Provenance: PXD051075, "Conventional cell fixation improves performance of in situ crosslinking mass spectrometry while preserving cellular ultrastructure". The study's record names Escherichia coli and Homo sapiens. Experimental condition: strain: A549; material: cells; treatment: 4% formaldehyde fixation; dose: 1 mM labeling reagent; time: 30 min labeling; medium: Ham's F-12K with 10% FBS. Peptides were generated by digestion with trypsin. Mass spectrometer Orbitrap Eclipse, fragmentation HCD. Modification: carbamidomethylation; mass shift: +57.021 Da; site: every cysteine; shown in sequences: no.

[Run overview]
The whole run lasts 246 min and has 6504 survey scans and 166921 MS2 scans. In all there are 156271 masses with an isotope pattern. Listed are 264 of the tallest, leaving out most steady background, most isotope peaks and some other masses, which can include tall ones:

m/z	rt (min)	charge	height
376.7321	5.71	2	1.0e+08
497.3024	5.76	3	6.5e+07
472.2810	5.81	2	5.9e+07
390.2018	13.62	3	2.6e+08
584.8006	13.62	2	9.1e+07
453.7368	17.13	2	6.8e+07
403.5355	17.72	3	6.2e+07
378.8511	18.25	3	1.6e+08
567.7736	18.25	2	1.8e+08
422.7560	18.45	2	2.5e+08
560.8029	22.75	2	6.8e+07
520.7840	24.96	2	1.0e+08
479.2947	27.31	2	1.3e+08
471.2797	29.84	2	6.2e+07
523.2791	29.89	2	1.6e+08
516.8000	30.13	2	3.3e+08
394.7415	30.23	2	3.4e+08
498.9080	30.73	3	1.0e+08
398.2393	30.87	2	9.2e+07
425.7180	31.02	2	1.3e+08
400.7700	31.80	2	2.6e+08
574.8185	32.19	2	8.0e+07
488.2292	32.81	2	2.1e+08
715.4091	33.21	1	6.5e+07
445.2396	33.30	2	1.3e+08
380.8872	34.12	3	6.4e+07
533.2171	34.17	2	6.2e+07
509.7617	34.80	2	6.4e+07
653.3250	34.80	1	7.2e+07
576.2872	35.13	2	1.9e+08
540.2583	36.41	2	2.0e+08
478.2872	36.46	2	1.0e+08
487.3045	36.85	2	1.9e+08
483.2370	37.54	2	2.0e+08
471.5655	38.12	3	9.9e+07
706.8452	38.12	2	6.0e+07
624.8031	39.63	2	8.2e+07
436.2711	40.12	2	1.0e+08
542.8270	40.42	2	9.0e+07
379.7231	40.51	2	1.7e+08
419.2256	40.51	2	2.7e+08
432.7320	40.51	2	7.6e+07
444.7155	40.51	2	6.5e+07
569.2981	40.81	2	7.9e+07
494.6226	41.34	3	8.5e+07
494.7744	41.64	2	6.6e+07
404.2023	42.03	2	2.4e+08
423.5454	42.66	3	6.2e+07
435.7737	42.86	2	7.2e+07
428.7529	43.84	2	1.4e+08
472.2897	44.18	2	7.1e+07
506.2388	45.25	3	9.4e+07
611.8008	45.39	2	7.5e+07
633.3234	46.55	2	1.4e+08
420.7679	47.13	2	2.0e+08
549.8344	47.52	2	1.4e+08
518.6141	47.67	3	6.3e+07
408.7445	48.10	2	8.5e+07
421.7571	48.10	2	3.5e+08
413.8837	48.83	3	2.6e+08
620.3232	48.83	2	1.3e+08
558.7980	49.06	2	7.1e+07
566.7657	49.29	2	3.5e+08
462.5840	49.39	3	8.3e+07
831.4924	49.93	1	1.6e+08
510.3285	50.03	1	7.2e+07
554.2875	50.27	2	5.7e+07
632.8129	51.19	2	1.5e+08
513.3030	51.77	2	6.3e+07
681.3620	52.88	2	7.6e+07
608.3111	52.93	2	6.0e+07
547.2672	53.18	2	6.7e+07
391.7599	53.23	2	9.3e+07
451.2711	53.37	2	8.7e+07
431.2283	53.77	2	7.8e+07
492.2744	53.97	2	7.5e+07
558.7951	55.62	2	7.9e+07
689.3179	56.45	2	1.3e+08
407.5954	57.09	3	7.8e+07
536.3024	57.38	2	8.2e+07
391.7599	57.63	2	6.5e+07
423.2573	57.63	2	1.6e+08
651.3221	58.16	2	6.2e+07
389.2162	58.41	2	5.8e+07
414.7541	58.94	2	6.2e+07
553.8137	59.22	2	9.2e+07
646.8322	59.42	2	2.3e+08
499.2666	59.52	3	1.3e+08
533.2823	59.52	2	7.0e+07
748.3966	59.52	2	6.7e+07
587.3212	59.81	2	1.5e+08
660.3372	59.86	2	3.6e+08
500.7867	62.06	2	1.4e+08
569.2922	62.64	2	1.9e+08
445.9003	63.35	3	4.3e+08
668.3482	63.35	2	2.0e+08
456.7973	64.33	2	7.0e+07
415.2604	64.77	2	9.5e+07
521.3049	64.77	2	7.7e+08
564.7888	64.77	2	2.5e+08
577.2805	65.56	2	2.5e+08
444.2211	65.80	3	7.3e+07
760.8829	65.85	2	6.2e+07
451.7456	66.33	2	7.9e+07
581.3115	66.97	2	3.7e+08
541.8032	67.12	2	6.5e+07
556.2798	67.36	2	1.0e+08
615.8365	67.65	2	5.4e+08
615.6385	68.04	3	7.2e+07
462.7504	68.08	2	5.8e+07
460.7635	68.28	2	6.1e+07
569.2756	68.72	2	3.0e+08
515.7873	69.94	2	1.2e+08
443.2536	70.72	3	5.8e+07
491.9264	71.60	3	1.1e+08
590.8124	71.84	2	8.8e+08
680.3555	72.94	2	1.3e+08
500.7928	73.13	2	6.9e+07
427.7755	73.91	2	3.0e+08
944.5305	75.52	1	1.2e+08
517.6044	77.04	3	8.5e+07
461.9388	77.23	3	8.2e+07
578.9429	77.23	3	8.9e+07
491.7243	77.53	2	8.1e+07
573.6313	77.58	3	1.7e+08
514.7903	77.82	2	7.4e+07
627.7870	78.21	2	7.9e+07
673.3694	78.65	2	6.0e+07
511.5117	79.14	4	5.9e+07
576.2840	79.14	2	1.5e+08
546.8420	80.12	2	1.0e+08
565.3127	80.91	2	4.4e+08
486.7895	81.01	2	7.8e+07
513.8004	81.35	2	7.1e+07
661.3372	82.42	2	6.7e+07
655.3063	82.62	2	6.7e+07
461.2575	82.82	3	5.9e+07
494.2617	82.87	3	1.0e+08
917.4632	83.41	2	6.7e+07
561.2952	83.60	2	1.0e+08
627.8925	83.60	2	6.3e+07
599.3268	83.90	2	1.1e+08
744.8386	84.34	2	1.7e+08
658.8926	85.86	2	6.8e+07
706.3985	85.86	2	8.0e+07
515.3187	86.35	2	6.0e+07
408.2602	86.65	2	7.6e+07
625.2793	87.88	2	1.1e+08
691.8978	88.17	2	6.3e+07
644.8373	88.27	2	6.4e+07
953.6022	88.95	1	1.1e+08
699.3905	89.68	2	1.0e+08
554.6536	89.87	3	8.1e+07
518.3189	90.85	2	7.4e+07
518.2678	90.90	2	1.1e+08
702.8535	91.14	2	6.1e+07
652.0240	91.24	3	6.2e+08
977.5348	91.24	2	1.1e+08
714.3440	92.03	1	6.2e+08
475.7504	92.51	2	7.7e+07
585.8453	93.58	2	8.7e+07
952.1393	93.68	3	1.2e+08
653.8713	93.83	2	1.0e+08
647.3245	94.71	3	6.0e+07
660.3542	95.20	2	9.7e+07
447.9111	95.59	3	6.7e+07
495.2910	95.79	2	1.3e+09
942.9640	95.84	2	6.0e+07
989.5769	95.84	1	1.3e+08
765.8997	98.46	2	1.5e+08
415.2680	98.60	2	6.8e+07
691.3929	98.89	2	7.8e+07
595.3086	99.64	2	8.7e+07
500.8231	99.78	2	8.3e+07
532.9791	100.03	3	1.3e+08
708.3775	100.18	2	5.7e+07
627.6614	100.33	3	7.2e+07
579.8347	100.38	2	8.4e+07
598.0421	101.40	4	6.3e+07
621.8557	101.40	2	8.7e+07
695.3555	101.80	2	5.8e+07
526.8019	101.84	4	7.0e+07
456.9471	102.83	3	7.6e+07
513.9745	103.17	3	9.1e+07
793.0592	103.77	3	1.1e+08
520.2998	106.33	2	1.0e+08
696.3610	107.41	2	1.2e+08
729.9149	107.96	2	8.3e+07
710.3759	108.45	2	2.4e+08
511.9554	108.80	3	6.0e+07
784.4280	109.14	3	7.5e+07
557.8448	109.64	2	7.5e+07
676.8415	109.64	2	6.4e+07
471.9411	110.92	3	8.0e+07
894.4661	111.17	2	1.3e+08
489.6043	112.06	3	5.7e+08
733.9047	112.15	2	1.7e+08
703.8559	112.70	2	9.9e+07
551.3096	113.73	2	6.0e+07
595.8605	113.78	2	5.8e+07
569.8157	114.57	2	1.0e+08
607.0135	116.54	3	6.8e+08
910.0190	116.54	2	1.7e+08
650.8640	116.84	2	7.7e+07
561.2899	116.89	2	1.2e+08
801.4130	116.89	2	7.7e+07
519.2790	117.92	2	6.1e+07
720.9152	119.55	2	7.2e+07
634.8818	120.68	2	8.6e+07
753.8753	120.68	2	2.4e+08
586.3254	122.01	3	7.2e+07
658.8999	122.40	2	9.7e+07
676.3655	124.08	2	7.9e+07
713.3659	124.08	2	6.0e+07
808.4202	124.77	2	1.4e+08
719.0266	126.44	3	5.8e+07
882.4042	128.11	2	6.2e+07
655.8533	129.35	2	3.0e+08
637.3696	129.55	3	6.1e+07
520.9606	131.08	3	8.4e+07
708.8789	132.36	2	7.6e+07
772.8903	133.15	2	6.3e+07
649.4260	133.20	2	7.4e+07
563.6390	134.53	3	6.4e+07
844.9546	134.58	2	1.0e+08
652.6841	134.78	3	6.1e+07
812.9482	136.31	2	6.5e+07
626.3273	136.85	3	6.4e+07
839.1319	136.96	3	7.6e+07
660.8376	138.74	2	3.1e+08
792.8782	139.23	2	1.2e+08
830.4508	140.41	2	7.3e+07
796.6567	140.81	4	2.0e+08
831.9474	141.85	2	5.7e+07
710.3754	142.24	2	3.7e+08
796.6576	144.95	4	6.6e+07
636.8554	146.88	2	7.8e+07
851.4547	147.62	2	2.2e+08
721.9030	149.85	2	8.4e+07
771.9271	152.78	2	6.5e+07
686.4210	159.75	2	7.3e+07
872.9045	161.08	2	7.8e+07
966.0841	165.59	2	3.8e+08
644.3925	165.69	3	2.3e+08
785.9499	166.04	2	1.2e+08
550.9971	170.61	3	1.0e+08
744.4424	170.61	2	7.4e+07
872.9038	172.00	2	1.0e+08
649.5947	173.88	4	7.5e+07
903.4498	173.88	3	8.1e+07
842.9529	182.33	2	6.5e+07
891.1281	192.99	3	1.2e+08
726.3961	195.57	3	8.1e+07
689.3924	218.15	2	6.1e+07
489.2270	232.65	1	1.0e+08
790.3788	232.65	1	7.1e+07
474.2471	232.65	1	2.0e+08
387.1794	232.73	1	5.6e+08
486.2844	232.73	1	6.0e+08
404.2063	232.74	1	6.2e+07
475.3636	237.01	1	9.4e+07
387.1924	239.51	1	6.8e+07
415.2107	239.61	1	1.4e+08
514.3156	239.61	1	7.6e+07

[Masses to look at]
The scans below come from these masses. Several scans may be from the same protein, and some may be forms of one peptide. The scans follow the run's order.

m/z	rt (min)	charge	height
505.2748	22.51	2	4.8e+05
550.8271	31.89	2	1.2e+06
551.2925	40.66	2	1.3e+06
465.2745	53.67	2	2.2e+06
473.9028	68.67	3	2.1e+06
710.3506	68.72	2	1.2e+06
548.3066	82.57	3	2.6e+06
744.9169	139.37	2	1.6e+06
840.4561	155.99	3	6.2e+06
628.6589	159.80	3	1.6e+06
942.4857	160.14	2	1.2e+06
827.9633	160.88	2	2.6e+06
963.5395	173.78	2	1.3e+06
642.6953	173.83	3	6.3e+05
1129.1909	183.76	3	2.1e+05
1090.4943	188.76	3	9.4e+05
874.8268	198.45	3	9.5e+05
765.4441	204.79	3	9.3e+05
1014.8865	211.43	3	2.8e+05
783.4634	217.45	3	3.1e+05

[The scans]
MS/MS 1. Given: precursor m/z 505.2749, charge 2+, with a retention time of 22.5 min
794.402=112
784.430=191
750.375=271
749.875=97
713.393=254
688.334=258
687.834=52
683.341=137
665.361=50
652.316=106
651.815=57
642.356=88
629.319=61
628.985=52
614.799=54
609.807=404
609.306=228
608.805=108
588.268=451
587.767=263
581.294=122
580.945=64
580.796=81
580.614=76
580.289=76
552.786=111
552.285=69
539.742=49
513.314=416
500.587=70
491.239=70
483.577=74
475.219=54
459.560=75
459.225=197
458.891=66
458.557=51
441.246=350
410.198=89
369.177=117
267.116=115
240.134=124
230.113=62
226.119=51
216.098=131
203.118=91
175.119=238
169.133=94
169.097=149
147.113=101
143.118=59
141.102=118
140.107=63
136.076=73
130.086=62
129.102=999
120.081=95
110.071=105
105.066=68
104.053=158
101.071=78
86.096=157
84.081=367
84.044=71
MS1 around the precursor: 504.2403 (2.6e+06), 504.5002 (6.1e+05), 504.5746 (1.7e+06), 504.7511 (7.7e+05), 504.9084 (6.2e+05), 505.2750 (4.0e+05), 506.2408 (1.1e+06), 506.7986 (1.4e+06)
Assignments:
- 175.119: y1 +R
- 513.314: y4 +PGK[Propionyl]
- 642.356: y5 +E
- 713.393: y6 +A
- 784.430: y7 +A
- 441.246: y8++ +P
- 226.119: b3 +GAP
- 101.071: a2
- 84.044: imm E-H2O
Proposed sequence: GAPAAEPGK[Propionyl]R (prob. 0.90)
Protein: Inhibitor of nuclear factor kappa-B kinase-interacting protein (IKBIP, Q70UQ0)

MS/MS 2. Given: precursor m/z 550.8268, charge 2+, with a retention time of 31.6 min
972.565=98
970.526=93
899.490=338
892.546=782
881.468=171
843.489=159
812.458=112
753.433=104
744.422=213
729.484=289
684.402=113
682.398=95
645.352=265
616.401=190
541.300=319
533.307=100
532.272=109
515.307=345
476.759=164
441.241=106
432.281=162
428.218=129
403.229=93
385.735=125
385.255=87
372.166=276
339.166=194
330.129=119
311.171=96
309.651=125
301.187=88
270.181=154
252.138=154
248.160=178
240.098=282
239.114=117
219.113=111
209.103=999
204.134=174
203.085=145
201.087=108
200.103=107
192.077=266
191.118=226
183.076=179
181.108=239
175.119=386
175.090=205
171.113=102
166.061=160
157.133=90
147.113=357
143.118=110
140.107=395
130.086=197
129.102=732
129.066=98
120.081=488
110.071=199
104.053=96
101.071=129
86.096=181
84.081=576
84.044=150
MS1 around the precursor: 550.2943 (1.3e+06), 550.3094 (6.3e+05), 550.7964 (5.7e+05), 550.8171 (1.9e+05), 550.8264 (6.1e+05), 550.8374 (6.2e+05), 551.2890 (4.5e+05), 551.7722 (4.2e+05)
Assignments:
- 147.113: y1 +K
- 248.160: y2 +T
- 432.281: y3 +K[Propionyl]
- 616.401: y4 +K[Propionyl]
- 729.484: y5 +L
- 892.546: y6 +Y
- 515.307: y7++ +H
- 209.103: b2 +AH
- 372.166: b3 +Y
- 129.102: y1-H2O
- 130.086: y1-NH3
- 181.108: a2
- 84.081: imm K-NH3
- 86.096: imm L/I
- 110.071: imm H
Proposed sequence: AHYLK[Propionyl]K[Propionyl]TK (prob. 0.90)
Protein: Very-long-chain 3-oxoacyl-CoA reductase (HSD17B12, Q53GQ0)

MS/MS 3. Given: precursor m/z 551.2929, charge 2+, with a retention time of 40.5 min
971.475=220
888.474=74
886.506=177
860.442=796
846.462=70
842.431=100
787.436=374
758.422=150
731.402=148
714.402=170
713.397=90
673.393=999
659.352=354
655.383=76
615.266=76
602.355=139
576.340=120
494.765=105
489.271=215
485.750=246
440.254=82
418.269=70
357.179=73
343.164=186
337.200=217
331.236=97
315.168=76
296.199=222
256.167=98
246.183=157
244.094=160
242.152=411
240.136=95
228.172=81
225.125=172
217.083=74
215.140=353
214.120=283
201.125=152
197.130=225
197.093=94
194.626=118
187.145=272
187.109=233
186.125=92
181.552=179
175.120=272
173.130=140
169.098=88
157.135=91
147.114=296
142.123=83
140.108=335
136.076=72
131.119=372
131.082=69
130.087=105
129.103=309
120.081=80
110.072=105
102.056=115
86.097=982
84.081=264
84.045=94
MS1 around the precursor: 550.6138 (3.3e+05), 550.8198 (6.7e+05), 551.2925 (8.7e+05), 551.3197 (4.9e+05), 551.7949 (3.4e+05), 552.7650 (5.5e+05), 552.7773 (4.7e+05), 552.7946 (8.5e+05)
Assignments:
- 147.114: y1 +K
- 246.183: y2 +V
- 489.271: y4 +NE
- 602.355: y5 +I
- 731.402: y6 +E
- 860.442: y7 +E
- 242.152: b2 +LQ
- 129.103: y1-H2O
- 130.087: y1-NH3
- 228.172: y2-H2O
- 842.431: y7-H2O
- 971.475: y8-NH3
- 485.750: y8-H2O++
- 225.125: b2-NH3
- 343.164: internal-NEV
- 357.179: internal-EIN
- 84.045: imm E-H2O
- 84.081: imm K-NH3
- 86.097: imm L/I
- 102.056: imm E
Proposed sequence: LQEEINEVK (prob. 0.99)
Protein: Inhibitor of nuclear factor kappa-B kinase-interacting protein (IKBIP, Q70UQ0)

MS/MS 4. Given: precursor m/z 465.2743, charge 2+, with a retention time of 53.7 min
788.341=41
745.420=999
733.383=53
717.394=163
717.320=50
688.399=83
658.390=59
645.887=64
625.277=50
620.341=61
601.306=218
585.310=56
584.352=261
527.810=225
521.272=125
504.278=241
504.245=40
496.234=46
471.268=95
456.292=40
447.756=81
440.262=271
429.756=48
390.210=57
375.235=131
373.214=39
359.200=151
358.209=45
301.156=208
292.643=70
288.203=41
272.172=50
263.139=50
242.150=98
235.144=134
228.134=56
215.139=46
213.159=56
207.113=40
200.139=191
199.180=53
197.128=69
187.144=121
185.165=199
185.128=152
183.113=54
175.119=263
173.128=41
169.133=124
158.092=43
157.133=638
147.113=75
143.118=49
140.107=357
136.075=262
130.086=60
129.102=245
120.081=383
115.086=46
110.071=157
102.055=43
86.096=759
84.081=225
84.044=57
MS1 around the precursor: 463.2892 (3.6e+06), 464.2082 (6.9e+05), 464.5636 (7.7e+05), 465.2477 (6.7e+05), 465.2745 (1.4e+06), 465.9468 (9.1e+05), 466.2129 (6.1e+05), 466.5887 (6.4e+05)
Assignments:
- 175.119: y1 +R
- 288.203: y2 +L
- 375.235: y3 +S
- 504.278: y4 +E
- 688.399: y5 +K[Propionyl]
- 745.420: y6 +G
- 373.214: y6++
- 429.756: y7++ +L
- 185.128: b2 +AL
- 242.150: b3 +G
- 158.092: y1-NH3
- 358.209: y3-NH3
- 157.133: a2
- 84.044: imm E-H2O
- 86.096: imm L/I
- 102.055: imm E
Proposed sequence: ALGK[Propionyl]ESLR (prob. 0.90)
Protein: Galactokinase (GALK1, P51570)

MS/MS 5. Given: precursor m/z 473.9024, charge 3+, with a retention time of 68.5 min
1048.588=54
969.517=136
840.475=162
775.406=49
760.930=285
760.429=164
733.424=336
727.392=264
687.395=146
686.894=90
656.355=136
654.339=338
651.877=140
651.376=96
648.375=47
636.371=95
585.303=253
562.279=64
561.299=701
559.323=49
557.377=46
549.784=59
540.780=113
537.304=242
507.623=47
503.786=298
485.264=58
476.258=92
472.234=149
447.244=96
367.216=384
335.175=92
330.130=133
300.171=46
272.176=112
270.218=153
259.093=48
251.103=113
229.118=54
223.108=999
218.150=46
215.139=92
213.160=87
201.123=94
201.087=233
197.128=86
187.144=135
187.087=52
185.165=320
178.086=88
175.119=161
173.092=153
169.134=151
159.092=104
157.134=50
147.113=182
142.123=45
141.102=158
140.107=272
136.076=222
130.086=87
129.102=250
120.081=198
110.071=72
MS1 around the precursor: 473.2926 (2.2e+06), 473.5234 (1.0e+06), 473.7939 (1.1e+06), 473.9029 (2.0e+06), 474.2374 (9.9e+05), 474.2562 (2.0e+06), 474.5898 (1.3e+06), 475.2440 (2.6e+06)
Assignments:
- 147.113: y1 +K
- 335.175: y3 +GM
- 472.234: y4 +H
- 656.355: y5 +K[Propionyl]
- 727.392: y6 +A
- 840.475: y7 +L
- 969.517: y8 +E
- 485.264: y8++
- 549.784: y9++ +E
- 585.303: y10++ +A
- 251.103: b2 +SY
- 129.102: y1-H2O
- 130.086: y1-NH3
- 476.258: y8-H2O++
- 540.780: y9-H2O++
- 223.108: a2
- 330.130: internal-AEE
- 110.071: imm H
- 136.076: imm Y
Proposed sequence: SYAEELAK[Propionyl]HGMK (prob. 0.90)
Protein: Very-long-chain 3-oxoacyl-CoA reductase (HSD17B12, Q53GQ0)

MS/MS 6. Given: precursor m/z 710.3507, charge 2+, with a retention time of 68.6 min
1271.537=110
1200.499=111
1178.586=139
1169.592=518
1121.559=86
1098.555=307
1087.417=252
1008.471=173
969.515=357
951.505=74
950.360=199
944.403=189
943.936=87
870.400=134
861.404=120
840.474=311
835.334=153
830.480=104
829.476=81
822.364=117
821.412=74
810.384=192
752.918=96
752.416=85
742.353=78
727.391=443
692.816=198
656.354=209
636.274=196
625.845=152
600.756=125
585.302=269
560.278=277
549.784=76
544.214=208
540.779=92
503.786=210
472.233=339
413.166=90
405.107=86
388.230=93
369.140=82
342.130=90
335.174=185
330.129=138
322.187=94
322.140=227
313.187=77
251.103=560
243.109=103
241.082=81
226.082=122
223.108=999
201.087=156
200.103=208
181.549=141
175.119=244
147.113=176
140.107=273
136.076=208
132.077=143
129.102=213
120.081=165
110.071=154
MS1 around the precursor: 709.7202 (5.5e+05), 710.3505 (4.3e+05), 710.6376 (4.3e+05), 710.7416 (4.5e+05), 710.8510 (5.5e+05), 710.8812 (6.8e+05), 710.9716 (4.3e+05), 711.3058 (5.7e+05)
Same neutral mass as scan 5, at another charge and at about the same time. Recurring here: that scan's y3, y4, y5, y6, y7, y8, y9++ and y10++.
Assignments:
- 147.113: y1 +K
- 335.174: y3 +GM
- 472.233: y4 +H
- 656.354: y5 +K[Propionyl]
- 727.391: y6 +A
- 840.474: y7 +L
- 969.515: y8 +E
- 1098.555: y9 +E
- 549.784: y9++
- 1169.592: y10 +A
- 585.302: y10++
- 251.103: b2 +SY
- 322.140: b3 +A
- 129.102: y1-H2O
- 951.505: y8-H2O
- 540.779: y9-H2O++
- 223.108: a2
- 201.087: internal-AE
- 322.187: internal-K[Propionyl]H
- 330.129: internal-AEE
- 110.071: imm H
- 136.076: imm Y
Proposed sequence: SYAEELAK[Propionyl]HGMK (prob. 0.90)
Protein: Very-long-chain 3-oxoacyl-CoA reductase (HSD17B12, Q53GQ0)

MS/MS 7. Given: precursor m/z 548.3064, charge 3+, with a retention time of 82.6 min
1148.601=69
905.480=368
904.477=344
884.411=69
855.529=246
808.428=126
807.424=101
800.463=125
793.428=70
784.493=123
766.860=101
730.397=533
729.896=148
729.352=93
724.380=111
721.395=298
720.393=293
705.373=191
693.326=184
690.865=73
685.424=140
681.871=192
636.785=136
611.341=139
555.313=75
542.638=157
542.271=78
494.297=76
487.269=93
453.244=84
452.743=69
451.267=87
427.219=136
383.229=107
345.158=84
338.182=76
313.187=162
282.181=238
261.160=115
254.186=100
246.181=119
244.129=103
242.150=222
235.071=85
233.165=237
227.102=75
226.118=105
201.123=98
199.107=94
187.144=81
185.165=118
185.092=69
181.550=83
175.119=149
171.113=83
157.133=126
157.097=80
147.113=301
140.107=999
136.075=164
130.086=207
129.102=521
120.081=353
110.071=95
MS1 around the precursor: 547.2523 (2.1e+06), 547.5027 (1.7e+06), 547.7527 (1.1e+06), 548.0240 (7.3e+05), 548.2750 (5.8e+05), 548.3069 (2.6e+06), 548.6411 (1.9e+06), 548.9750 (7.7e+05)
Assignments:
- 147.113: y1 +K
- 246.181: y2 +V
- 494.297: y4 +TF
- 720.393: y6 +PE
- 807.424: y7 +S
- 904.477: y8 +P
- 452.743: y8++
- 729.896: y13++
- 282.181: b2 +K[Propionyl]P
- 383.229: b3 +T
- 611.341: b5 +LD
- 129.102: y1-H2O
- 130.086: y1-NH3
- 157.133: a1
- 254.186: a2
- 313.187: internal-KPS
- 427.219: internal-PTLD
- 555.313: internal-PTLDK
- 120.081: imm F
- 905.480: y8 isotope
Proposed sequence: K[Propionyl]PTLDKPSPETFVK (prob. 0.90)
Protein: Very-long-chain 3-oxoacyl-CoA reductase (HSD17B12, Q53GQ0)

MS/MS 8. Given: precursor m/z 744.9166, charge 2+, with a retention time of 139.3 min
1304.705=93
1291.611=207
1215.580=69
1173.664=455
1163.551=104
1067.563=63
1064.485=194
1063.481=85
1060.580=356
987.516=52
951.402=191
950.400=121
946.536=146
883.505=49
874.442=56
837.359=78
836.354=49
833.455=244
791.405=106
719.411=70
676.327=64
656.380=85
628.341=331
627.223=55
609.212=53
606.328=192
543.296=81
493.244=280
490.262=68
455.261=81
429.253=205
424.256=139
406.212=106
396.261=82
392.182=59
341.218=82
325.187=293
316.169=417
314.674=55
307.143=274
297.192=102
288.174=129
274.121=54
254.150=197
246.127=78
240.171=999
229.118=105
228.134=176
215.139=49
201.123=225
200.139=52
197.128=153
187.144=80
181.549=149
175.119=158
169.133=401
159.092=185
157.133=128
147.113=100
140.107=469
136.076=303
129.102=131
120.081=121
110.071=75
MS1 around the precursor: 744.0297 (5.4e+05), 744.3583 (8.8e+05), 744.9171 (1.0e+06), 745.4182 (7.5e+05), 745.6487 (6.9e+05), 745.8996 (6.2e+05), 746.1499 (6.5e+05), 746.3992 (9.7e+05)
Assignments:
- 147.113: y1 +K
- 307.143: y2 +C
- 406.212: y3 +V
- 493.244: y4 +S
- 606.328: y5 +L
- 719.411: y6 +I
- 833.455: y7 +N
- 946.536: y8 +I
- 1060.580: y9 +N
- 1173.664: y10 +I
- 1304.705: y11 +M
- 316.169: b2 +K[Propionyl]M
- 429.253: b3 +I
- 543.296: b4 +N
- 656.380: b5 +I
- 883.505: b7 +NI
- 129.102: y1-H2O
- 157.133: a1
- 288.174: a2
- 341.218: internal-INI
- 455.261: internal-ININ
Proposed sequence: K[Propionyl]MININILSVCK (prob. 0.90)
Protein: Very-long-chain 3-oxoacyl-CoA reductase (HSD17B12, Q53GQ0)

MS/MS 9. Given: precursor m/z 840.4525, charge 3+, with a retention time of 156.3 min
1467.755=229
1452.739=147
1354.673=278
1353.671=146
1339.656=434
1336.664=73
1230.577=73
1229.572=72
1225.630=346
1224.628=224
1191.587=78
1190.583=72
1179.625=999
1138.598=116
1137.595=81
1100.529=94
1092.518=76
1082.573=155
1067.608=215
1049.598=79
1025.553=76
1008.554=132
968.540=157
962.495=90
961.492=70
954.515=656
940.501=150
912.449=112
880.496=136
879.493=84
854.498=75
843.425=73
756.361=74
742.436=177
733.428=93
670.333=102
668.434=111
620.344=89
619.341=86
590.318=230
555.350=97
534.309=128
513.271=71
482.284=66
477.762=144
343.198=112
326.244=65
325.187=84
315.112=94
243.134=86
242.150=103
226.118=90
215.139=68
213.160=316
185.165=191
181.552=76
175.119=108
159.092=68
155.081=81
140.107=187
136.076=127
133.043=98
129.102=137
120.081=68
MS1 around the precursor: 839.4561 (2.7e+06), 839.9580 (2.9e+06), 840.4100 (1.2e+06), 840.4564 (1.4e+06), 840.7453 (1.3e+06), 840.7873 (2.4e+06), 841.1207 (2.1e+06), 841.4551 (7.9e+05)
Assignments:
- 175.119: y1 +R
- 482.284: y4 +AHV
- 742.436: y6 +FL
- 954.515: y8 +PD
- 477.762: y8++
- 1025.553: y9 +A
- 1082.573: y10 +G
- 1179.625: y11 +P
- 590.318: y11++
- 1339.656: y12 +C
- 670.333: y12++
- 1452.739: y13 +I
- 242.150: b2 +[Propionyl]-KG
- 343.198: b3 +T
- 555.350: b5 +VL
- 668.434: b6 +L
- 854.498: b8 +AD
- 968.540: b9 +N
- 1067.608: b10 +V
- 534.309: b10++
- 325.187: b3-H2O
- 1049.598: b10-H2O
- 155.081: internal-PG
- 185.165: internal-VL-CO
- 213.160: internal-VL
- 226.118: internal-PGA
- 315.112: internal-CPG
- 326.244: internal-VLL
- 120.081: imm F
- 133.043: imm C(cam)
Proposed sequence: [Propionyl]-KGTVLLADNVICPGAPDFLAHVR (prob. 0.45) / K[Propionyl]GTVLLADNVICPGAPDFLAHVR (prob. 0.20) / none of these (prob. 0.35)
Protein: Catechol O-methyltransferase (COMT, P21964), if the peptide is right

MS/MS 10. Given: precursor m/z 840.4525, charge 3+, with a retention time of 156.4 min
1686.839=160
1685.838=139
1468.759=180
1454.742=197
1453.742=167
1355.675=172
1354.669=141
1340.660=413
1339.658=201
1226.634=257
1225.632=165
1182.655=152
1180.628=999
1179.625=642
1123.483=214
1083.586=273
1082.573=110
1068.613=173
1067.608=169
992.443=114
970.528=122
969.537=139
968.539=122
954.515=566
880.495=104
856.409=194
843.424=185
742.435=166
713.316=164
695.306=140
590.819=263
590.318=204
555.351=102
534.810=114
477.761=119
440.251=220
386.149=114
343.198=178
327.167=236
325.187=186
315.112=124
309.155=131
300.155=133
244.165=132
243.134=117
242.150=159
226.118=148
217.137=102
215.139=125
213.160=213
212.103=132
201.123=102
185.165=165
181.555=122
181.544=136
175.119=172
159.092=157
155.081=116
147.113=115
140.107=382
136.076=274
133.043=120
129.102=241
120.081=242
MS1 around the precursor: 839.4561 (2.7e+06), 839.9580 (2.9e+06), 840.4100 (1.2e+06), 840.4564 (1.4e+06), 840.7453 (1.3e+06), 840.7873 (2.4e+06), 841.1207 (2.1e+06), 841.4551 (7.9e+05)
Assignments:
- 175.119: y1 +R
- 742.435: y6
- 954.515: y8 +PD
- 477.761: y8++
- 1082.573: y10 +GA
- 1179.625: y11 +P
- 590.318: y11++
- 1339.658: y12 +C
- 242.150: b2 +K[Propionyl]G
- 343.198: b3 +T
- 555.351: b5 +VL
- 968.539: b9
- 1067.608: b10 +V
- 325.187: b3-H2O
- 226.118: internal-PGA
- 300.155: internal-LAD
- 315.112: internal-CPG
- 386.149: internal-CPGA
- 120.081: imm F
- 133.043: imm C(cam)
- 590.819: y11++ isotope
- 969.537: b9 isotope
- 1068.613: b10 isotope
Proposed sequence: K[Propionyl]GTVLLADNVICPGAPDFLAHVR (prob. 0.80) / none of these (prob. 0.20)
Protein: Catechol O-methyltransferase (COMT, P21964), if the peptide is right

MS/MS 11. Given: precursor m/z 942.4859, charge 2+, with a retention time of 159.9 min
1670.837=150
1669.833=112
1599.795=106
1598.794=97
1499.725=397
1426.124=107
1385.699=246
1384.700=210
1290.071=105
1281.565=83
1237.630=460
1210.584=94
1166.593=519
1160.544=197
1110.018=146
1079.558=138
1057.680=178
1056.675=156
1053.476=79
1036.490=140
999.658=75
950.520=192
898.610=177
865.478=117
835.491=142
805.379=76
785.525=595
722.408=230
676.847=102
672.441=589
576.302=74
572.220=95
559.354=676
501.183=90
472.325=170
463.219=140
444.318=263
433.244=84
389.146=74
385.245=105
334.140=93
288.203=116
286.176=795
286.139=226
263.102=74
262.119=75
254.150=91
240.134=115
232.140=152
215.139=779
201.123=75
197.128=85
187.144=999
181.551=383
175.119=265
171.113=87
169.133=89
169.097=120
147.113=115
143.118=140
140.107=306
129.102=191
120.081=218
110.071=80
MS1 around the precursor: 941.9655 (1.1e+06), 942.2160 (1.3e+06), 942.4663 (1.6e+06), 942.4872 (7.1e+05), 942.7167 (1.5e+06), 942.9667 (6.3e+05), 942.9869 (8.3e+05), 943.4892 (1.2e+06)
Assignments:
- 147.113: y1 +K
- 444.318: y3 +K[Propionyl]I
- 722.408: y5 +YD
- 835.491: y6 +I
- 950.520: y7 +D
- 1079.558: y8 +E
- 1166.593: y9 +S
- 1237.630: y10 +A
- 1384.700: y11 +F
- 1499.725: y12 +D
- 1598.794: y13 +V
- 1669.833: y14 +A
- 215.139: b2 +TI
- 286.176: b3 +A
- 385.245: b4 +V
- 129.102: y1-H2O
- 197.128: b2-H2O
- 187.144: a2
- 143.118: internal-AV-CO
- 171.113: internal-AV
- 263.102: internal-DF
- 286.139: internal-AVD
- 334.140: internal-DFA
- 463.219: internal-YDK[Propionyl]
- 576.302: internal-IYDK[Propionyl]
- 120.081: imm F
- 1385.699: y11 isotope
- 1599.795: y13 isotope
- 1670.837: y14 isotope
Proposed sequence: TIAVDFASEDIYDK[Propionyl]IK (prob. 0.90)
Protein: Very-long-chain 3-oxoacyl-CoA reductase (HSD17B12, Q53GQ0)

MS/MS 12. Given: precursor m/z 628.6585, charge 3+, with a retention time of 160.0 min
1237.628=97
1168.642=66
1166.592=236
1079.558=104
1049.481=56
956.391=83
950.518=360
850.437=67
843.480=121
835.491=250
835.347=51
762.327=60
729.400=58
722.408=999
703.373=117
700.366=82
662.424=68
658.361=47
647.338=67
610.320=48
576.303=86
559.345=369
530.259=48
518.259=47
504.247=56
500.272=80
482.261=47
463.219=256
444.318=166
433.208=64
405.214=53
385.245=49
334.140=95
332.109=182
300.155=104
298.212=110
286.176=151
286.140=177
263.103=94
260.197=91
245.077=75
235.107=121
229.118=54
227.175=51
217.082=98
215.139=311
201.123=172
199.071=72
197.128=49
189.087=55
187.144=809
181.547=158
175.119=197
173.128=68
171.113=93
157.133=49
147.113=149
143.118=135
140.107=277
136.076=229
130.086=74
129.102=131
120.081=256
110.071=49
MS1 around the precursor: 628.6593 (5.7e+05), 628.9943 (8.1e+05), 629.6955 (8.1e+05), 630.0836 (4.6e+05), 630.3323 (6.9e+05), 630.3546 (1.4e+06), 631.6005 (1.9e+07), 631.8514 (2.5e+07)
The same neutral mass as scan 11, at another charge and at about the same time. The peaks in common include that scan's y1, y3, y5, y6, y7, y8, y9 and y10.
Assignments:
- 147.113: y1 +K
- 260.197: y2 +I
- 444.318: y3 +K[Propionyl]
- 559.345: y4 +D
- 722.408: y5 +Y
- 835.491: y6 +I
- 950.518: y7 +D
- 1079.558: y8 +E
- 1166.592: y9 +S
- 1237.628: y10 +A
- 215.139: b2 +TI
- 286.176: b3 +A
- 385.245: b4 +V
- 500.272: b5 +D
- 647.338: b6 +F
- 1049.481: b10
- 129.102: y1-H2O
- 130.086: y1-NH3
- 610.320: y10-H2O++
- 197.128: b2-H2O
- 482.261: b5-H2O
- 700.366: b7-H2O
- 187.144: a2
- 143.118: internal-AV-CO
- 171.113: internal-AV
- 189.087: internal-SE-CO
- 199.071: internal-SE-H2O
- 201.123: internal-DI-CO
- 217.082: internal-SE
- 229.118: internal-DI
- 235.107: internal-DF-CO
- 245.077: internal-ED
- 263.103: internal-DF
- 286.140: internal-AVD
- 298.212: internal-K[Propionyl]I
- 300.155: internal-DK[Propionyl]
- 332.109: internal-SED
- 334.140: internal-DFA
- 433.208: internal-AVDF
- 463.219: internal-YDK[Propionyl]
- 576.303: internal-IYDK[Propionyl]
- 120.081: imm F
- 136.076: imm Y
Proposed sequence: TIAVDFASEDIYDK[Propionyl]IK (prob. 0.90)
Protein: Very-long-chain 3-oxoacyl-CoA reductase (HSD17B12, Q53GQ0)

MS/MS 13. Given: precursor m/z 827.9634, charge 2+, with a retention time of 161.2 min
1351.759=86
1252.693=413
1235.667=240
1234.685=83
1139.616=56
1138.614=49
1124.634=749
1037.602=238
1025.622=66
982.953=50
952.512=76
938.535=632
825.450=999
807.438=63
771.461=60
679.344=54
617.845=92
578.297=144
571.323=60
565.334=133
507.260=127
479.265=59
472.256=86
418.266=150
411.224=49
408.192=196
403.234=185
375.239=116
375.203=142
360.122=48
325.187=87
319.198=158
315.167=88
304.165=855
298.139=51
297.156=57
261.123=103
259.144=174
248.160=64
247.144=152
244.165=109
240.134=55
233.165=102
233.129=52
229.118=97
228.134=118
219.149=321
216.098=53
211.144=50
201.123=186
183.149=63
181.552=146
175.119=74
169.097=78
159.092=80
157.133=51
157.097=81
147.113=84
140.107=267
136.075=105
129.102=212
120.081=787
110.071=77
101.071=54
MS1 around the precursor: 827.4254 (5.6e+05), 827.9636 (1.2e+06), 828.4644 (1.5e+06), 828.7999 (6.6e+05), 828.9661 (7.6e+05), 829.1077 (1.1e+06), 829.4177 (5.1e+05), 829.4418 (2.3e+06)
Assignments:
- 147.113: y1 +K
- 248.160: y2 +T
- 319.198: y3 +A
- 418.266: y4 +V
- 565.334: y5 +F
- 825.450: y7 +PY
- 938.535: y8 +L
- 1037.602: y9 +V
- 1124.634: y10 +S
- 1252.693: y11 +Q
- 1351.759: y12 +V
- 157.097: b2 +GV
- 304.165: b3 +F
- 403.234: b4 +V
- 807.438: y7-H2O
- 1234.685: y11-H2O
- 1235.667: y11-NH3
- 617.845: y11-H2O++
- 129.102: a2
- 375.239: a4
- 183.149: internal-LP-CO
- 211.144: internal-LP
- 216.098: internal-QS
- 219.149: internal-VF-CO
- 228.134: internal-VQ
- 233.129: internal-PY-CO
- 247.144: internal-VF
- 261.123: internal-PY
- 297.156: internal-VQS-H2O
- 315.167: internal-VQS
- 375.203: internal-FVQ
- 408.192: internal-PYF
- 507.260: internal-PYFV
- 578.297: internal-PYFVA
- 679.344: internal-PYFVAT
- 101.071: imm Q
- 120.081: imm F
- 136.075: imm Y
Proposed sequence: GVFVQSVLPYFVATK (prob. 0.99)
Protein: Very-long-chain 3-oxoacyl-CoA reductase (HSD17B12, Q53GQ0)

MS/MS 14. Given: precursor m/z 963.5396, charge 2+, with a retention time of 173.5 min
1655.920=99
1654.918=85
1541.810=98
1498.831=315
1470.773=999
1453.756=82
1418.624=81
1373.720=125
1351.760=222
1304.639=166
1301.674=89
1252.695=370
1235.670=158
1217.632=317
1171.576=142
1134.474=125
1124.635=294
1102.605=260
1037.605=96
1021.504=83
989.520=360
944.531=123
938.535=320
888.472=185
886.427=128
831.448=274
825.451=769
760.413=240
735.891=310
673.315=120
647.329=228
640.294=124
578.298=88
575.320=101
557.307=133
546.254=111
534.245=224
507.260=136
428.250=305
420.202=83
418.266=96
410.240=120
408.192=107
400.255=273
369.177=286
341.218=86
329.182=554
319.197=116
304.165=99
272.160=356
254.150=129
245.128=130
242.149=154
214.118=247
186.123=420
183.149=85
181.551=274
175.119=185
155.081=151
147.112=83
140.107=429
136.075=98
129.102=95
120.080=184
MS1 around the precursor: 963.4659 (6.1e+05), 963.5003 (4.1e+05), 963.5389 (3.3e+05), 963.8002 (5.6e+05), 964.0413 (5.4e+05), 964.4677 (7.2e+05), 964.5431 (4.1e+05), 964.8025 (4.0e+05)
Compared with scan 13, the neutral mass is about 271.15 Da heavier. Recurring here: that scan's y3, y4, y7, y8, y9, y10, y11 and y12. Moved by the same mass: that scan's b2 to 428.250 (b4 here), b3 to 575.320 (b5 here).
Assignments:
- 147.112: y1 +K
- 319.197: y3 +AT
- 418.266: y4 +V
- 825.451: y7 +PYF
- 938.535: y8 +L
- 1037.605: y9 +V
- 1124.635: y10 +S
- 1252.695: y11 +Q
- 1351.760: y12 +V
- 1498.831: y13 +F
- 1654.918: y15 +GV
- 272.160: b2 +SK[Propionyl]
- 329.182: b3 +G
- 428.250: b4 +V
- 575.320: b5 +F
- 129.102: y1-H2O
- 400.255: y4-H2O
- 1235.670: y11-NH3
- 254.150: b2-H2O
- 410.240: b4-H2O
- 557.307: b5-H2O
- 831.448: b15-NH3++
- 242.149: internal-K[Propionyl]G
- 304.165: internal-GVF
- 341.218: internal-K[Propionyl]GV
- 408.192: internal-PYF
- 507.260: internal-PYFV
- 578.298: internal-PYFVA
- 120.080: imm F
- 136.075: imm Y
- 1655.920: y15 isotope
Proposed sequence: SK[Propionyl]GVFVQSVLPYFVATK (prob. 0.90)
Protein: Very-long-chain 3-oxoacyl-CoA reductase (HSD17B12, Q53GQ0)

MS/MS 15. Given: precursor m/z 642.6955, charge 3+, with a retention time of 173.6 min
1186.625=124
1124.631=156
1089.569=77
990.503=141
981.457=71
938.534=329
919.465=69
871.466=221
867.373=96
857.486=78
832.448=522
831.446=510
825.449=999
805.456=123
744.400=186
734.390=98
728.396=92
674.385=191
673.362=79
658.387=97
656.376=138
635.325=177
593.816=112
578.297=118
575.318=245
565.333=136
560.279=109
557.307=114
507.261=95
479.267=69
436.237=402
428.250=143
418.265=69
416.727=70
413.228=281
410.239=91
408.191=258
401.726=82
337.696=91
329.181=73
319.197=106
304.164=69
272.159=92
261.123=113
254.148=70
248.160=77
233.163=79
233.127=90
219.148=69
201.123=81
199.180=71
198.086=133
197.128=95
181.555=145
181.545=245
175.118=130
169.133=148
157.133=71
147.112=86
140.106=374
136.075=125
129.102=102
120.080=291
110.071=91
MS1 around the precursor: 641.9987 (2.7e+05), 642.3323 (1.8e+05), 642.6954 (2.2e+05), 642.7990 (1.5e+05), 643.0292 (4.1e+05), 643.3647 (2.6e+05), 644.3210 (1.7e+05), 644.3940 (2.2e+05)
The same neutral mass as scan 14, at another charge and at about the same time. Shared peaks include scan 14's b4, b5, y1, y3, y4, y7, y8 and y10.
Assignments:
- 147.112: y1 +K
- 248.160: y2 +T
- 319.197: y3 +A
- 418.265: y4 +V
- 565.333: y5 +F
- 728.396: y6 +Y
- 825.449: y7 +P
- 413.228: y7++
- 938.534: y8 +L
- 1124.631: y10 +SV
- 272.159: b2 +SK[Propionyl]
- 329.181: b3 +G
- 428.250: b4 +V
- 575.318: b5 +F
- 674.385: b6 +V
- 337.696: b6++
- 401.726: b7++ +Q
- 129.102: y1-H2O
- 201.123: y4-NH3++
- 254.148: b2-H2O
- 410.239: b4-H2O
- 557.307: b5-H2O
- 656.376: b6-H2O
- 871.466: b8-H2O
- 436.237: b8-H2O++
- 831.446: b15-NH3++
- 233.127: internal-PY-CO
- 261.123: internal-PY
- 304.164: internal-GVF
- 408.191: internal-PYF
- 507.261: internal-PYFV
- 578.297: internal-PYFVA
- 120.080: imm F
- 136.075: imm Y
Proposed sequence: SK[Propionyl]GVFVQSVLPYFVATK (prob. 0.90)
Protein: Very-long-chain 3-oxoacyl-CoA reductase (HSD17B12, Q53GQ0)

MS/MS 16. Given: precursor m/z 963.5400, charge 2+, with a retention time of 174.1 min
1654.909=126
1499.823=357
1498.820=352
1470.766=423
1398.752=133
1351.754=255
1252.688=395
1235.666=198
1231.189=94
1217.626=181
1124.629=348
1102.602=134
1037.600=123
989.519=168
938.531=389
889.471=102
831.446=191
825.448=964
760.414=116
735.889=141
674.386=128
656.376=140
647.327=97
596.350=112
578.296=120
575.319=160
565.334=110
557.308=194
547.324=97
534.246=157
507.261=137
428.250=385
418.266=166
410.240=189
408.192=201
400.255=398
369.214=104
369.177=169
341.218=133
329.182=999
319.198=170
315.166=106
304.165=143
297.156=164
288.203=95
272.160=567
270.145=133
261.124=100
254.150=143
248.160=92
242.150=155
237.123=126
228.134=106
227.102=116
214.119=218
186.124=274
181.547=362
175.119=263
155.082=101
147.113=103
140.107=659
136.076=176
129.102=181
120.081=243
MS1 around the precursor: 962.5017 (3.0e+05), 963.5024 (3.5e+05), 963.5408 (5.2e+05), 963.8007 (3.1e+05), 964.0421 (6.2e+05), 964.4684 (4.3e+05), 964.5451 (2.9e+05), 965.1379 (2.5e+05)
Same neutral mass as scan 15, in a different charge state and at about the same time. Shared peaks include scan 15's y1, y2, y3, y4, y5, y7, y8 and y10.
Assignments:
- 147.113: y1 +K
- 248.160: y2 +T
- 319.198: y3 +A
- 418.266: y4 +V
- 565.334: y5 +F
- 825.448: y7 +PY
- 938.531: y8 +L
- 1037.600: y9 +V
- 1124.629: y10 +S
- 1252.688: y11 +Q
- 1351.754: y12 +V
- 1498.820: y13 +F
- 1654.909: y15 +GV
- 272.160: b2 +SK[Propionyl]
- 329.182: b3 +G
- 428.250: b4 +V
- 575.319: b5 +F
- 674.386: b6 +V
- 889.471: b8 +QS
- 129.102: y1-H2O
- 400.255: y4-H2O
- 547.324: y5-H2O
- 1235.666: y11-NH3
- 254.150: b2-H2O
- 410.240: b4-H2O
- 557.308: b5-H2O
- 656.376: b6-H2O
- 831.446: b15-NH3++
- 228.134: internal-VQ
- 242.150: internal-K[Propionyl]G
- 261.124: internal-PY
- 297.156: internal-VQS-H2O
- 304.165: internal-GVF
- 315.166: internal-VQS
- 341.218: internal-K[Propionyl]GV
- 408.192: internal-PYF
- 507.261: internal-PYFV
- 578.296: internal-PYFVA
- 120.081: imm F
- 136.076: imm Y
- 1499.823: y13 isotope
Proposed sequence: SK[Propionyl]GVFVQSVLPYFVATK (prob. 0.90)
Protein: Very-long-chain 3-oxoacyl-CoA reductase (HSD17B12, Q53GQ0)

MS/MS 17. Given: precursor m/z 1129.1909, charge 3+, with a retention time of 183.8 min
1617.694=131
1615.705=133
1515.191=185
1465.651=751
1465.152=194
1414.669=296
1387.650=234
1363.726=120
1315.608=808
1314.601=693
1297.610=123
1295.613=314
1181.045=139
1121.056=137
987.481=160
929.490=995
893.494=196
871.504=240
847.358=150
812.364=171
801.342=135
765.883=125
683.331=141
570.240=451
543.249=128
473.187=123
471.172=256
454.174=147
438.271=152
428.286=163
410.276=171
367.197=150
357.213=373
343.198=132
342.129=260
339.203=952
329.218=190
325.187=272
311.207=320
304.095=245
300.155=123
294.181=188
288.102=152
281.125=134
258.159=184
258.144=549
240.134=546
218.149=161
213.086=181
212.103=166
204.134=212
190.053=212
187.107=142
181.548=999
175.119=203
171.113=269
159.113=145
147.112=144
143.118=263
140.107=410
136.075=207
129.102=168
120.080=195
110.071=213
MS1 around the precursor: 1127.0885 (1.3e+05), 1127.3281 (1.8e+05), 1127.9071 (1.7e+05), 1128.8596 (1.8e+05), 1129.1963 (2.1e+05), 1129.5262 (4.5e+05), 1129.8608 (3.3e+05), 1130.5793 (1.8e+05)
Assignments:
- 147.112: y1 +K
- 204.134: y2 +G
- 367.197: y3 +Y
- 847.358: y7
- 1314.601: y11
- 1465.152: y25++
- 171.113: b2 +GL
- 258.144: b3 +S
- 357.213: b4 +V
- 129.102: y1-H2O
- 187.107: y2-NH3
- 240.134: b3-H2O
- 339.203: b4-H2O
- 438.271: b5-H2O
- 143.118: a2
- 329.218: a4
- 342.129: internal-PDE
- 471.172: internal-PDEE
- 473.187: internal-DEEV
- 570.240: internal-PDEEV
- 110.071: imm H
- 120.080: imm F
- 136.075: imm Y
- 1315.608: y11 isotope
- 1465.651: y25++ isotope
Proposed sequence: GLSVVPDEEVIEMYEGSHVPLEQMSDFYGK selected as M+1 (prob. 0.55) / GLSVVPDEEVIEMYEGSHVPLEQ[Deamidated]MSDFYGK (prob. 0.25) / none of these (prob. 0.20)
Protein: 5'-nucleotidase domain-containing protein 3 (NT5DC3, Q86UY8)

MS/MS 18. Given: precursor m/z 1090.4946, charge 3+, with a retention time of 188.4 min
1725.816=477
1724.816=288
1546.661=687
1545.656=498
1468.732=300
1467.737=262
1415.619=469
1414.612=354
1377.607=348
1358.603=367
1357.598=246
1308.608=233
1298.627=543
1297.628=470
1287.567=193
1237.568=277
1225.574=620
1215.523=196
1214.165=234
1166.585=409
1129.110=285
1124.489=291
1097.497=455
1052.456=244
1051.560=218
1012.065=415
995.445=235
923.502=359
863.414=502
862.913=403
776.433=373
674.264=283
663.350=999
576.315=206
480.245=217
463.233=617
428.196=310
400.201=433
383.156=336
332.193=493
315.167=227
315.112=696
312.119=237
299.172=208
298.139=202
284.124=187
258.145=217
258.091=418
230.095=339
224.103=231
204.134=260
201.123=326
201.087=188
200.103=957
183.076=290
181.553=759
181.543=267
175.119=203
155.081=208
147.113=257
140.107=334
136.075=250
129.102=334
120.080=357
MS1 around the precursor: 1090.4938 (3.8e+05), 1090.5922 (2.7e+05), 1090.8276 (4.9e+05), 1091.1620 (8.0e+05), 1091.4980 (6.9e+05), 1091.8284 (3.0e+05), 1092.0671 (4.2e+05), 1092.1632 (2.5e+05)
Assignments:
- 147.113: y1 +K
- 332.193: y3 +GQ
- 463.233: y4 +M
- 576.315: y5 +L
- 663.350: y6 +S
- 776.433: y7 +I
- 923.502: y8 +F
- 1051.560: y9 +Q
- 1166.585: y10 +D
- 1297.628: y11 +M
- 1467.737: y13 +GI
- 1724.816: y15 +PC
- 862.913: y15++
- 200.103: b2 +AQ
- 299.172: b3 +V
- 1052.456: b9
- 1357.598: b12 +SFA
- 1414.612: b13 +G
- 1545.656: b14 +M
- 129.102: y1-H2O
- 258.145: y2-NH3
- 315.167: y3-NH3
- 183.076: b2-NH3
- 315.112: internal-PCG
- 428.196: internal-PCGI
- 674.264: internal-PCGIMD
- 120.080: imm F
- 863.414: y15++ isotope
- 1298.627: y11 isotope
- 1358.603: b12 isotope
- 1415.619: b13 isotope
- 1468.732: y13 isotope
- 1546.661: b14 isotope
- 1725.816: y15 isotope
Proposed sequence: AQVCQQAEHSFAGMPCGIMDQFISLMGQK (prob. 0.99)
Protein: Galactokinase (GALK1, P51570)
Another precursor seems to contribute: KSDLFQDDLYPDTAGPEAALEAEEWFEGK (3+, m/z 1091.17): y2 204.134, y4 480.245, y8 995.445, y9 1124.489, b10 1225.574, y10 1237.568, y11 1308.608

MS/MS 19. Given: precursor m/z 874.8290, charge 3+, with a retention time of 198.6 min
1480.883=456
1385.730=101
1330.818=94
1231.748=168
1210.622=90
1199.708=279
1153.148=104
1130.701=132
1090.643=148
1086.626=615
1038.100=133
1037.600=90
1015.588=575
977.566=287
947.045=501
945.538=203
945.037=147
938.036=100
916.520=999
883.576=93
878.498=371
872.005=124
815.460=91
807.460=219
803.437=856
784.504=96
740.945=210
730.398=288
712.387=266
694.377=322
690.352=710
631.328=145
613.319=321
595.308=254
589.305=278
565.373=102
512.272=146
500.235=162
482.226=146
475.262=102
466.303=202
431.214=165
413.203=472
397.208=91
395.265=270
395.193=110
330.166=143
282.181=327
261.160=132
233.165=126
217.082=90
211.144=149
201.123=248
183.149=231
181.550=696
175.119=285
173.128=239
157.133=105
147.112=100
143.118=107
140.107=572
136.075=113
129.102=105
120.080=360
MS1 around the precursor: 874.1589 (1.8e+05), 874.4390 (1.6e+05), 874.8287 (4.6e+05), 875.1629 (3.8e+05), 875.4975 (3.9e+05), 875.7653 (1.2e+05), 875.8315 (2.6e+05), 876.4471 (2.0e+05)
Assignments:
- 175.119: y1 +R
- 475.262: y4 +SNV
- 589.305: y5 +N
- 690.352: y6 +T
- 803.437: y7 +I
- 916.520: y8 +L
- 1015.588: y9 +V
- 1086.626: y10 +A
- 1199.708: y11 +L
- 1480.883: y13 +PK[Propionyl]
- 740.945: y13++
- 947.045: y17++
- 201.123: b2 +SL
- 330.166: b3 +E
- 431.214: b4 +T
- 631.328: b6 +SL
- 730.398: b7 +V
- 712.387: b13++
- 938.036: y17-H2O++
- 413.203: b4-H2O
- 500.235: b5-H2O
- 613.319: b6-H2O
- 173.128: a2
- 183.149: internal-PL-CO
- 211.144: internal-PL
- 282.181: internal-PK[Propionyl]
- 395.265: internal-PK[Propionyl]L
- 397.208: internal-DPK[Propionyl]
- 466.303: internal-PK[Propionyl]LA
- 565.373: internal-PK[Propionyl]LAV
- 694.377: internal-PLSDPK[Propionyl]
Proposed sequence: SLETSLVPLSDPK[Propionyl]LAVLITNSNVR (prob. 0.90)
Protein: Galactokinase (GALK1, P51570)

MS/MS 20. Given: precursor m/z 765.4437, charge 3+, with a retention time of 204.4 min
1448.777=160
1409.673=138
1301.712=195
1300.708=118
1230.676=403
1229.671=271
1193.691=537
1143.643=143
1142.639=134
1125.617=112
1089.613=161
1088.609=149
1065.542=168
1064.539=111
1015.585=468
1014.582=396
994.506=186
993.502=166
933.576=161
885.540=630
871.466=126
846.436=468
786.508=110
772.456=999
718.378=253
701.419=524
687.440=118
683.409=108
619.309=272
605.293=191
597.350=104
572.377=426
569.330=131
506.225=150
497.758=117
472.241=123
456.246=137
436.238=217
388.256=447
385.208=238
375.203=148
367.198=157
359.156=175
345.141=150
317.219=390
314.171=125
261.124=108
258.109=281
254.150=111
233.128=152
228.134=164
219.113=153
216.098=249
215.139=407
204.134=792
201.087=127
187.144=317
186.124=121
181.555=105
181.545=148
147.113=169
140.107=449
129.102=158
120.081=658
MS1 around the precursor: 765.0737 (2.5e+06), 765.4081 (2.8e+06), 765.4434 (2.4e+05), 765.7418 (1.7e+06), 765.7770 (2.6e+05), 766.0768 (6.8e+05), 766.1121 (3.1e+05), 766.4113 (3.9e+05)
Assignments:
- 147.113: y1 +K
- 687.440: y6
- 786.508: y7 +V
- 933.576: y8 +F
- 1193.691: y10 +PY
- 597.350: y10++
- 129.102: y1-H2O
- 254.150: b2-H2O
- 871.466: b8-H2O
- 436.238: b8-H2O++
- 120.081: imm F
Proposed sequence: SK[Propionyl]GVFVQSVLPYFVATK[Propionyl]LAK (prob. 0.30) / SK[Propionyl]GVFVQSVLPYFVATKLAK[Propionyl] (prob. 0.05) / none of these (prob. 0.65)
Protein: Very-long-chain 3-oxoacyl-CoA reductase (HSD17B12, Q53GQ0), if the peptide is right

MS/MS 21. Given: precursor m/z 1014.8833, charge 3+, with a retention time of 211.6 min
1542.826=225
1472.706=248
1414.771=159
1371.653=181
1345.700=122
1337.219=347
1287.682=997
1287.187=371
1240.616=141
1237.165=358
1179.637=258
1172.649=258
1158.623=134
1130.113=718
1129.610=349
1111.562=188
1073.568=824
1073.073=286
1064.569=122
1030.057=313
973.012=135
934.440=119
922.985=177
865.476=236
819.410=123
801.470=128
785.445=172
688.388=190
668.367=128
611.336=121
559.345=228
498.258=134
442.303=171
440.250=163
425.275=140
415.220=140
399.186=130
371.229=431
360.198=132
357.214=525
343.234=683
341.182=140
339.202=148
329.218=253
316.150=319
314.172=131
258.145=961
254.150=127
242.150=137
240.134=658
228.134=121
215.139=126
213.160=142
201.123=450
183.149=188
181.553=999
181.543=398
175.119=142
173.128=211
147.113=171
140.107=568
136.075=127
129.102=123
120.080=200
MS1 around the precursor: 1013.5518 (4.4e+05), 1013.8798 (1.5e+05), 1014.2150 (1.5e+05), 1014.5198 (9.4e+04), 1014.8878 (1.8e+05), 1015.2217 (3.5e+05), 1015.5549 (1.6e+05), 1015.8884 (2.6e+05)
Assignments:
- 147.113: y1 +K
- 559.345: y4 +K[Propionyl]VE
- 688.388: y5 +E
- 801.470: y6 +I
- 1172.649: y9 +ENK
- 1414.771: y11 +EL
- 1542.826: y12 +Q
- 973.012: y16++
- 1073.073: y18++ +SL
- 1129.610: y19++ +I
- 1287.187: y22++ +TDV
- 201.123: b2 +IS
- 258.145: b3 +G
- 371.229: b4 +L
- 785.445: b8
- 129.102: y1-H2O
- 357.214: y3-H2O
- 1064.569: y18-NH3++
- 240.134: b3-H2O
- 668.367: b7-H2O
- 173.128: a2
- 343.234: a4
- 316.150: internal-VTD
- 415.220: internal-VTDV
- 1130.113: y19++ isotope
- 1287.682: y22++ isotope
Proposed sequence: ISGLVTDVISLTDSVQELENKIEK[Propionyl]VEK (prob. 0.80) / none of these (prob. 0.20)
Protein: Inhibitor of nuclear factor kappa-B kinase-interacting protein (IKBIP, Q70UQ0), if the peptide is right

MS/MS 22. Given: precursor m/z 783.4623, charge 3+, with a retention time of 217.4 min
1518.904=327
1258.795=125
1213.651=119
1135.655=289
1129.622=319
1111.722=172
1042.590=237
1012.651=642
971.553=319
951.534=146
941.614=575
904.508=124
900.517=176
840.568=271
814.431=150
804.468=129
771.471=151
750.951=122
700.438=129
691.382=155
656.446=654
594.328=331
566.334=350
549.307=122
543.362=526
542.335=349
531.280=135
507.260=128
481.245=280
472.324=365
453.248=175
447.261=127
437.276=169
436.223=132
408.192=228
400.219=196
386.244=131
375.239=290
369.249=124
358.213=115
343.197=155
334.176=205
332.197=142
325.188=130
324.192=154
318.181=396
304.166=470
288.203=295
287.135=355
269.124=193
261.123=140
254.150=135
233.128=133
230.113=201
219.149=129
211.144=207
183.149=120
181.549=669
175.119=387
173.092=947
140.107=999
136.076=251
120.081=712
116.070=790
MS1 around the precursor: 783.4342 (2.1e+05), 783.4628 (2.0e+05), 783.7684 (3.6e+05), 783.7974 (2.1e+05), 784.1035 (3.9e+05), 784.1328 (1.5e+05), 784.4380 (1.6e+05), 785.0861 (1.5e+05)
Relative to scan 13, this peptide measures about 693.45 Da heavier. Recurring here: scan 13's b3. Shifted by that mass: scan 13's y1 to 840.568 (y6 here), y2 to 941.614 (y7 here), y3 to 1012.651 (y8 here), y4 to 1111.722 (y9 here), y5 to 1258.795 (y10 here).
Assignments:
- 175.119: y1 +R
- 288.203: y2 +I
- 472.324: y3 +K[Propionyl]
- 543.362: y4 +A
- 656.446: y5 +L
- 840.568: y6 +K[Propionyl]
- 941.614: y7 +T
- 1012.651: y8 +A
- 1111.722: y9 +V
- 1258.795: y10 +F
- 1518.904: y12 +PY
- 304.166: b3 +GVF
- 750.951: y12-H2O++
- 318.181: internal-FVA
- 369.249: internal-K[Propionyl]LA
- 408.192: internal-PYF
- 481.245: internal-YFVA
- 507.260: internal-PYFV
- 120.081: imm F
- 136.076: imm Y
Proposed sequence: GVFVQSVLPYFVATK[Propionyl]LAK[Propionyl]IR (prob. 0.90)
Protein: Very-long-chain 3-oxoacyl-CoA reductase (HSD17B12, Q53GQ0)

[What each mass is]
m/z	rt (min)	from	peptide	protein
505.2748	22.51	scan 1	GAPAAEPGK[Propionyl]R	IKBIP
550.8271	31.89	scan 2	AHYLK[Propionyl]K[Propionyl]TK	HSD17B12
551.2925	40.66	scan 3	LQEEINEVK	IKBIP
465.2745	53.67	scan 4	ALGK[Propionyl]ESLR	GALK1
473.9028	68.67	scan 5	SYAEELAK[Propionyl]HGMK	HSD17B12
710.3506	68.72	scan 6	SYAEELAK[Propionyl]HGMK	HSD17B12
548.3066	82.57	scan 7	K[Propionyl]PTLDKPSPETFVK	HSD17B12
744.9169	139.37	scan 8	K[Propionyl]MININILSVCK	HSD17B12
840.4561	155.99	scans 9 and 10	K[Propionyl]GTVLLADNVICPGAPDFLAHVR (uncertain)	COMT, if the peptide is right
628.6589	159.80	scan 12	TIAVDFASEDIYDK[Propionyl]IK	HSD17B12
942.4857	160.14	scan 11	TIAVDFASEDIYDK[Propionyl]IK	HSD17B12
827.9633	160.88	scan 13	GVFVQSVLPYFVATK	HSD17B12
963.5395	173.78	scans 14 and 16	SK[Propionyl]GVFVQSVLPYFVATK	HSD17B12
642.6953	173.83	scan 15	SK[Propionyl]GVFVQSVLPYFVATK	HSD17B12
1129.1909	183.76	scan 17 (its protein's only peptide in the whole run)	GLSVVPDEEVIEMYEGSHVPLEQMSDFYGK selected as M+1 (uncertain)	NT5DC3 (rests on one peptide)
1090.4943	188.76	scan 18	AQVCQQAEHSFAGMPCGIMDQFISLMGQK	GALK1
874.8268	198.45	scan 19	SLETSLVPLSDPK[Propionyl]LAVLITNSNVR	GALK1
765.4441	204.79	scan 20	SK[Propionyl]GVFVQSVLPYFVATK[Propionyl]LAK (only a guess)	HSD17B12, if the peptide is right
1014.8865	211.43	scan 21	ISGLVTDVISLTDSVQELENKIEK[Propionyl]VEK (uncertain)	IKBIP, if the peptide is right
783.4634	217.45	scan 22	GVFVQSVLPYFVATK[Propionyl]LAK[Propionyl]IR	HSD17B12

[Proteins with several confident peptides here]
- Scans 1 and 3: 2 peptides of Inhibitor of nuclear factor kappa-B kinase-interacting protein (IKBIP, Q70UQ0). These scans cover residues 14-23 and 122-130 of its 350 residues. Scan 21 may belong here too.
- Scans 2, 5, 6, 7, 8, 11, 12, 13, 14, 15, 16 and 22: 8 peptides of Very-long-chain 3-oxoacyl-CoA reductase (HSD17B12, Q53GQ0). These scans cover residues 65-76, 104-119, 156-167, 222-257 and 303-310 of its 312 residues. Scan 20 may belong here too.
- Scans 4, 18 and 19: 3 peptides of Galactokinase (GALK1, P51570). These scans cover residues 167-195, 205-228 and 249-256 of its 392 residues.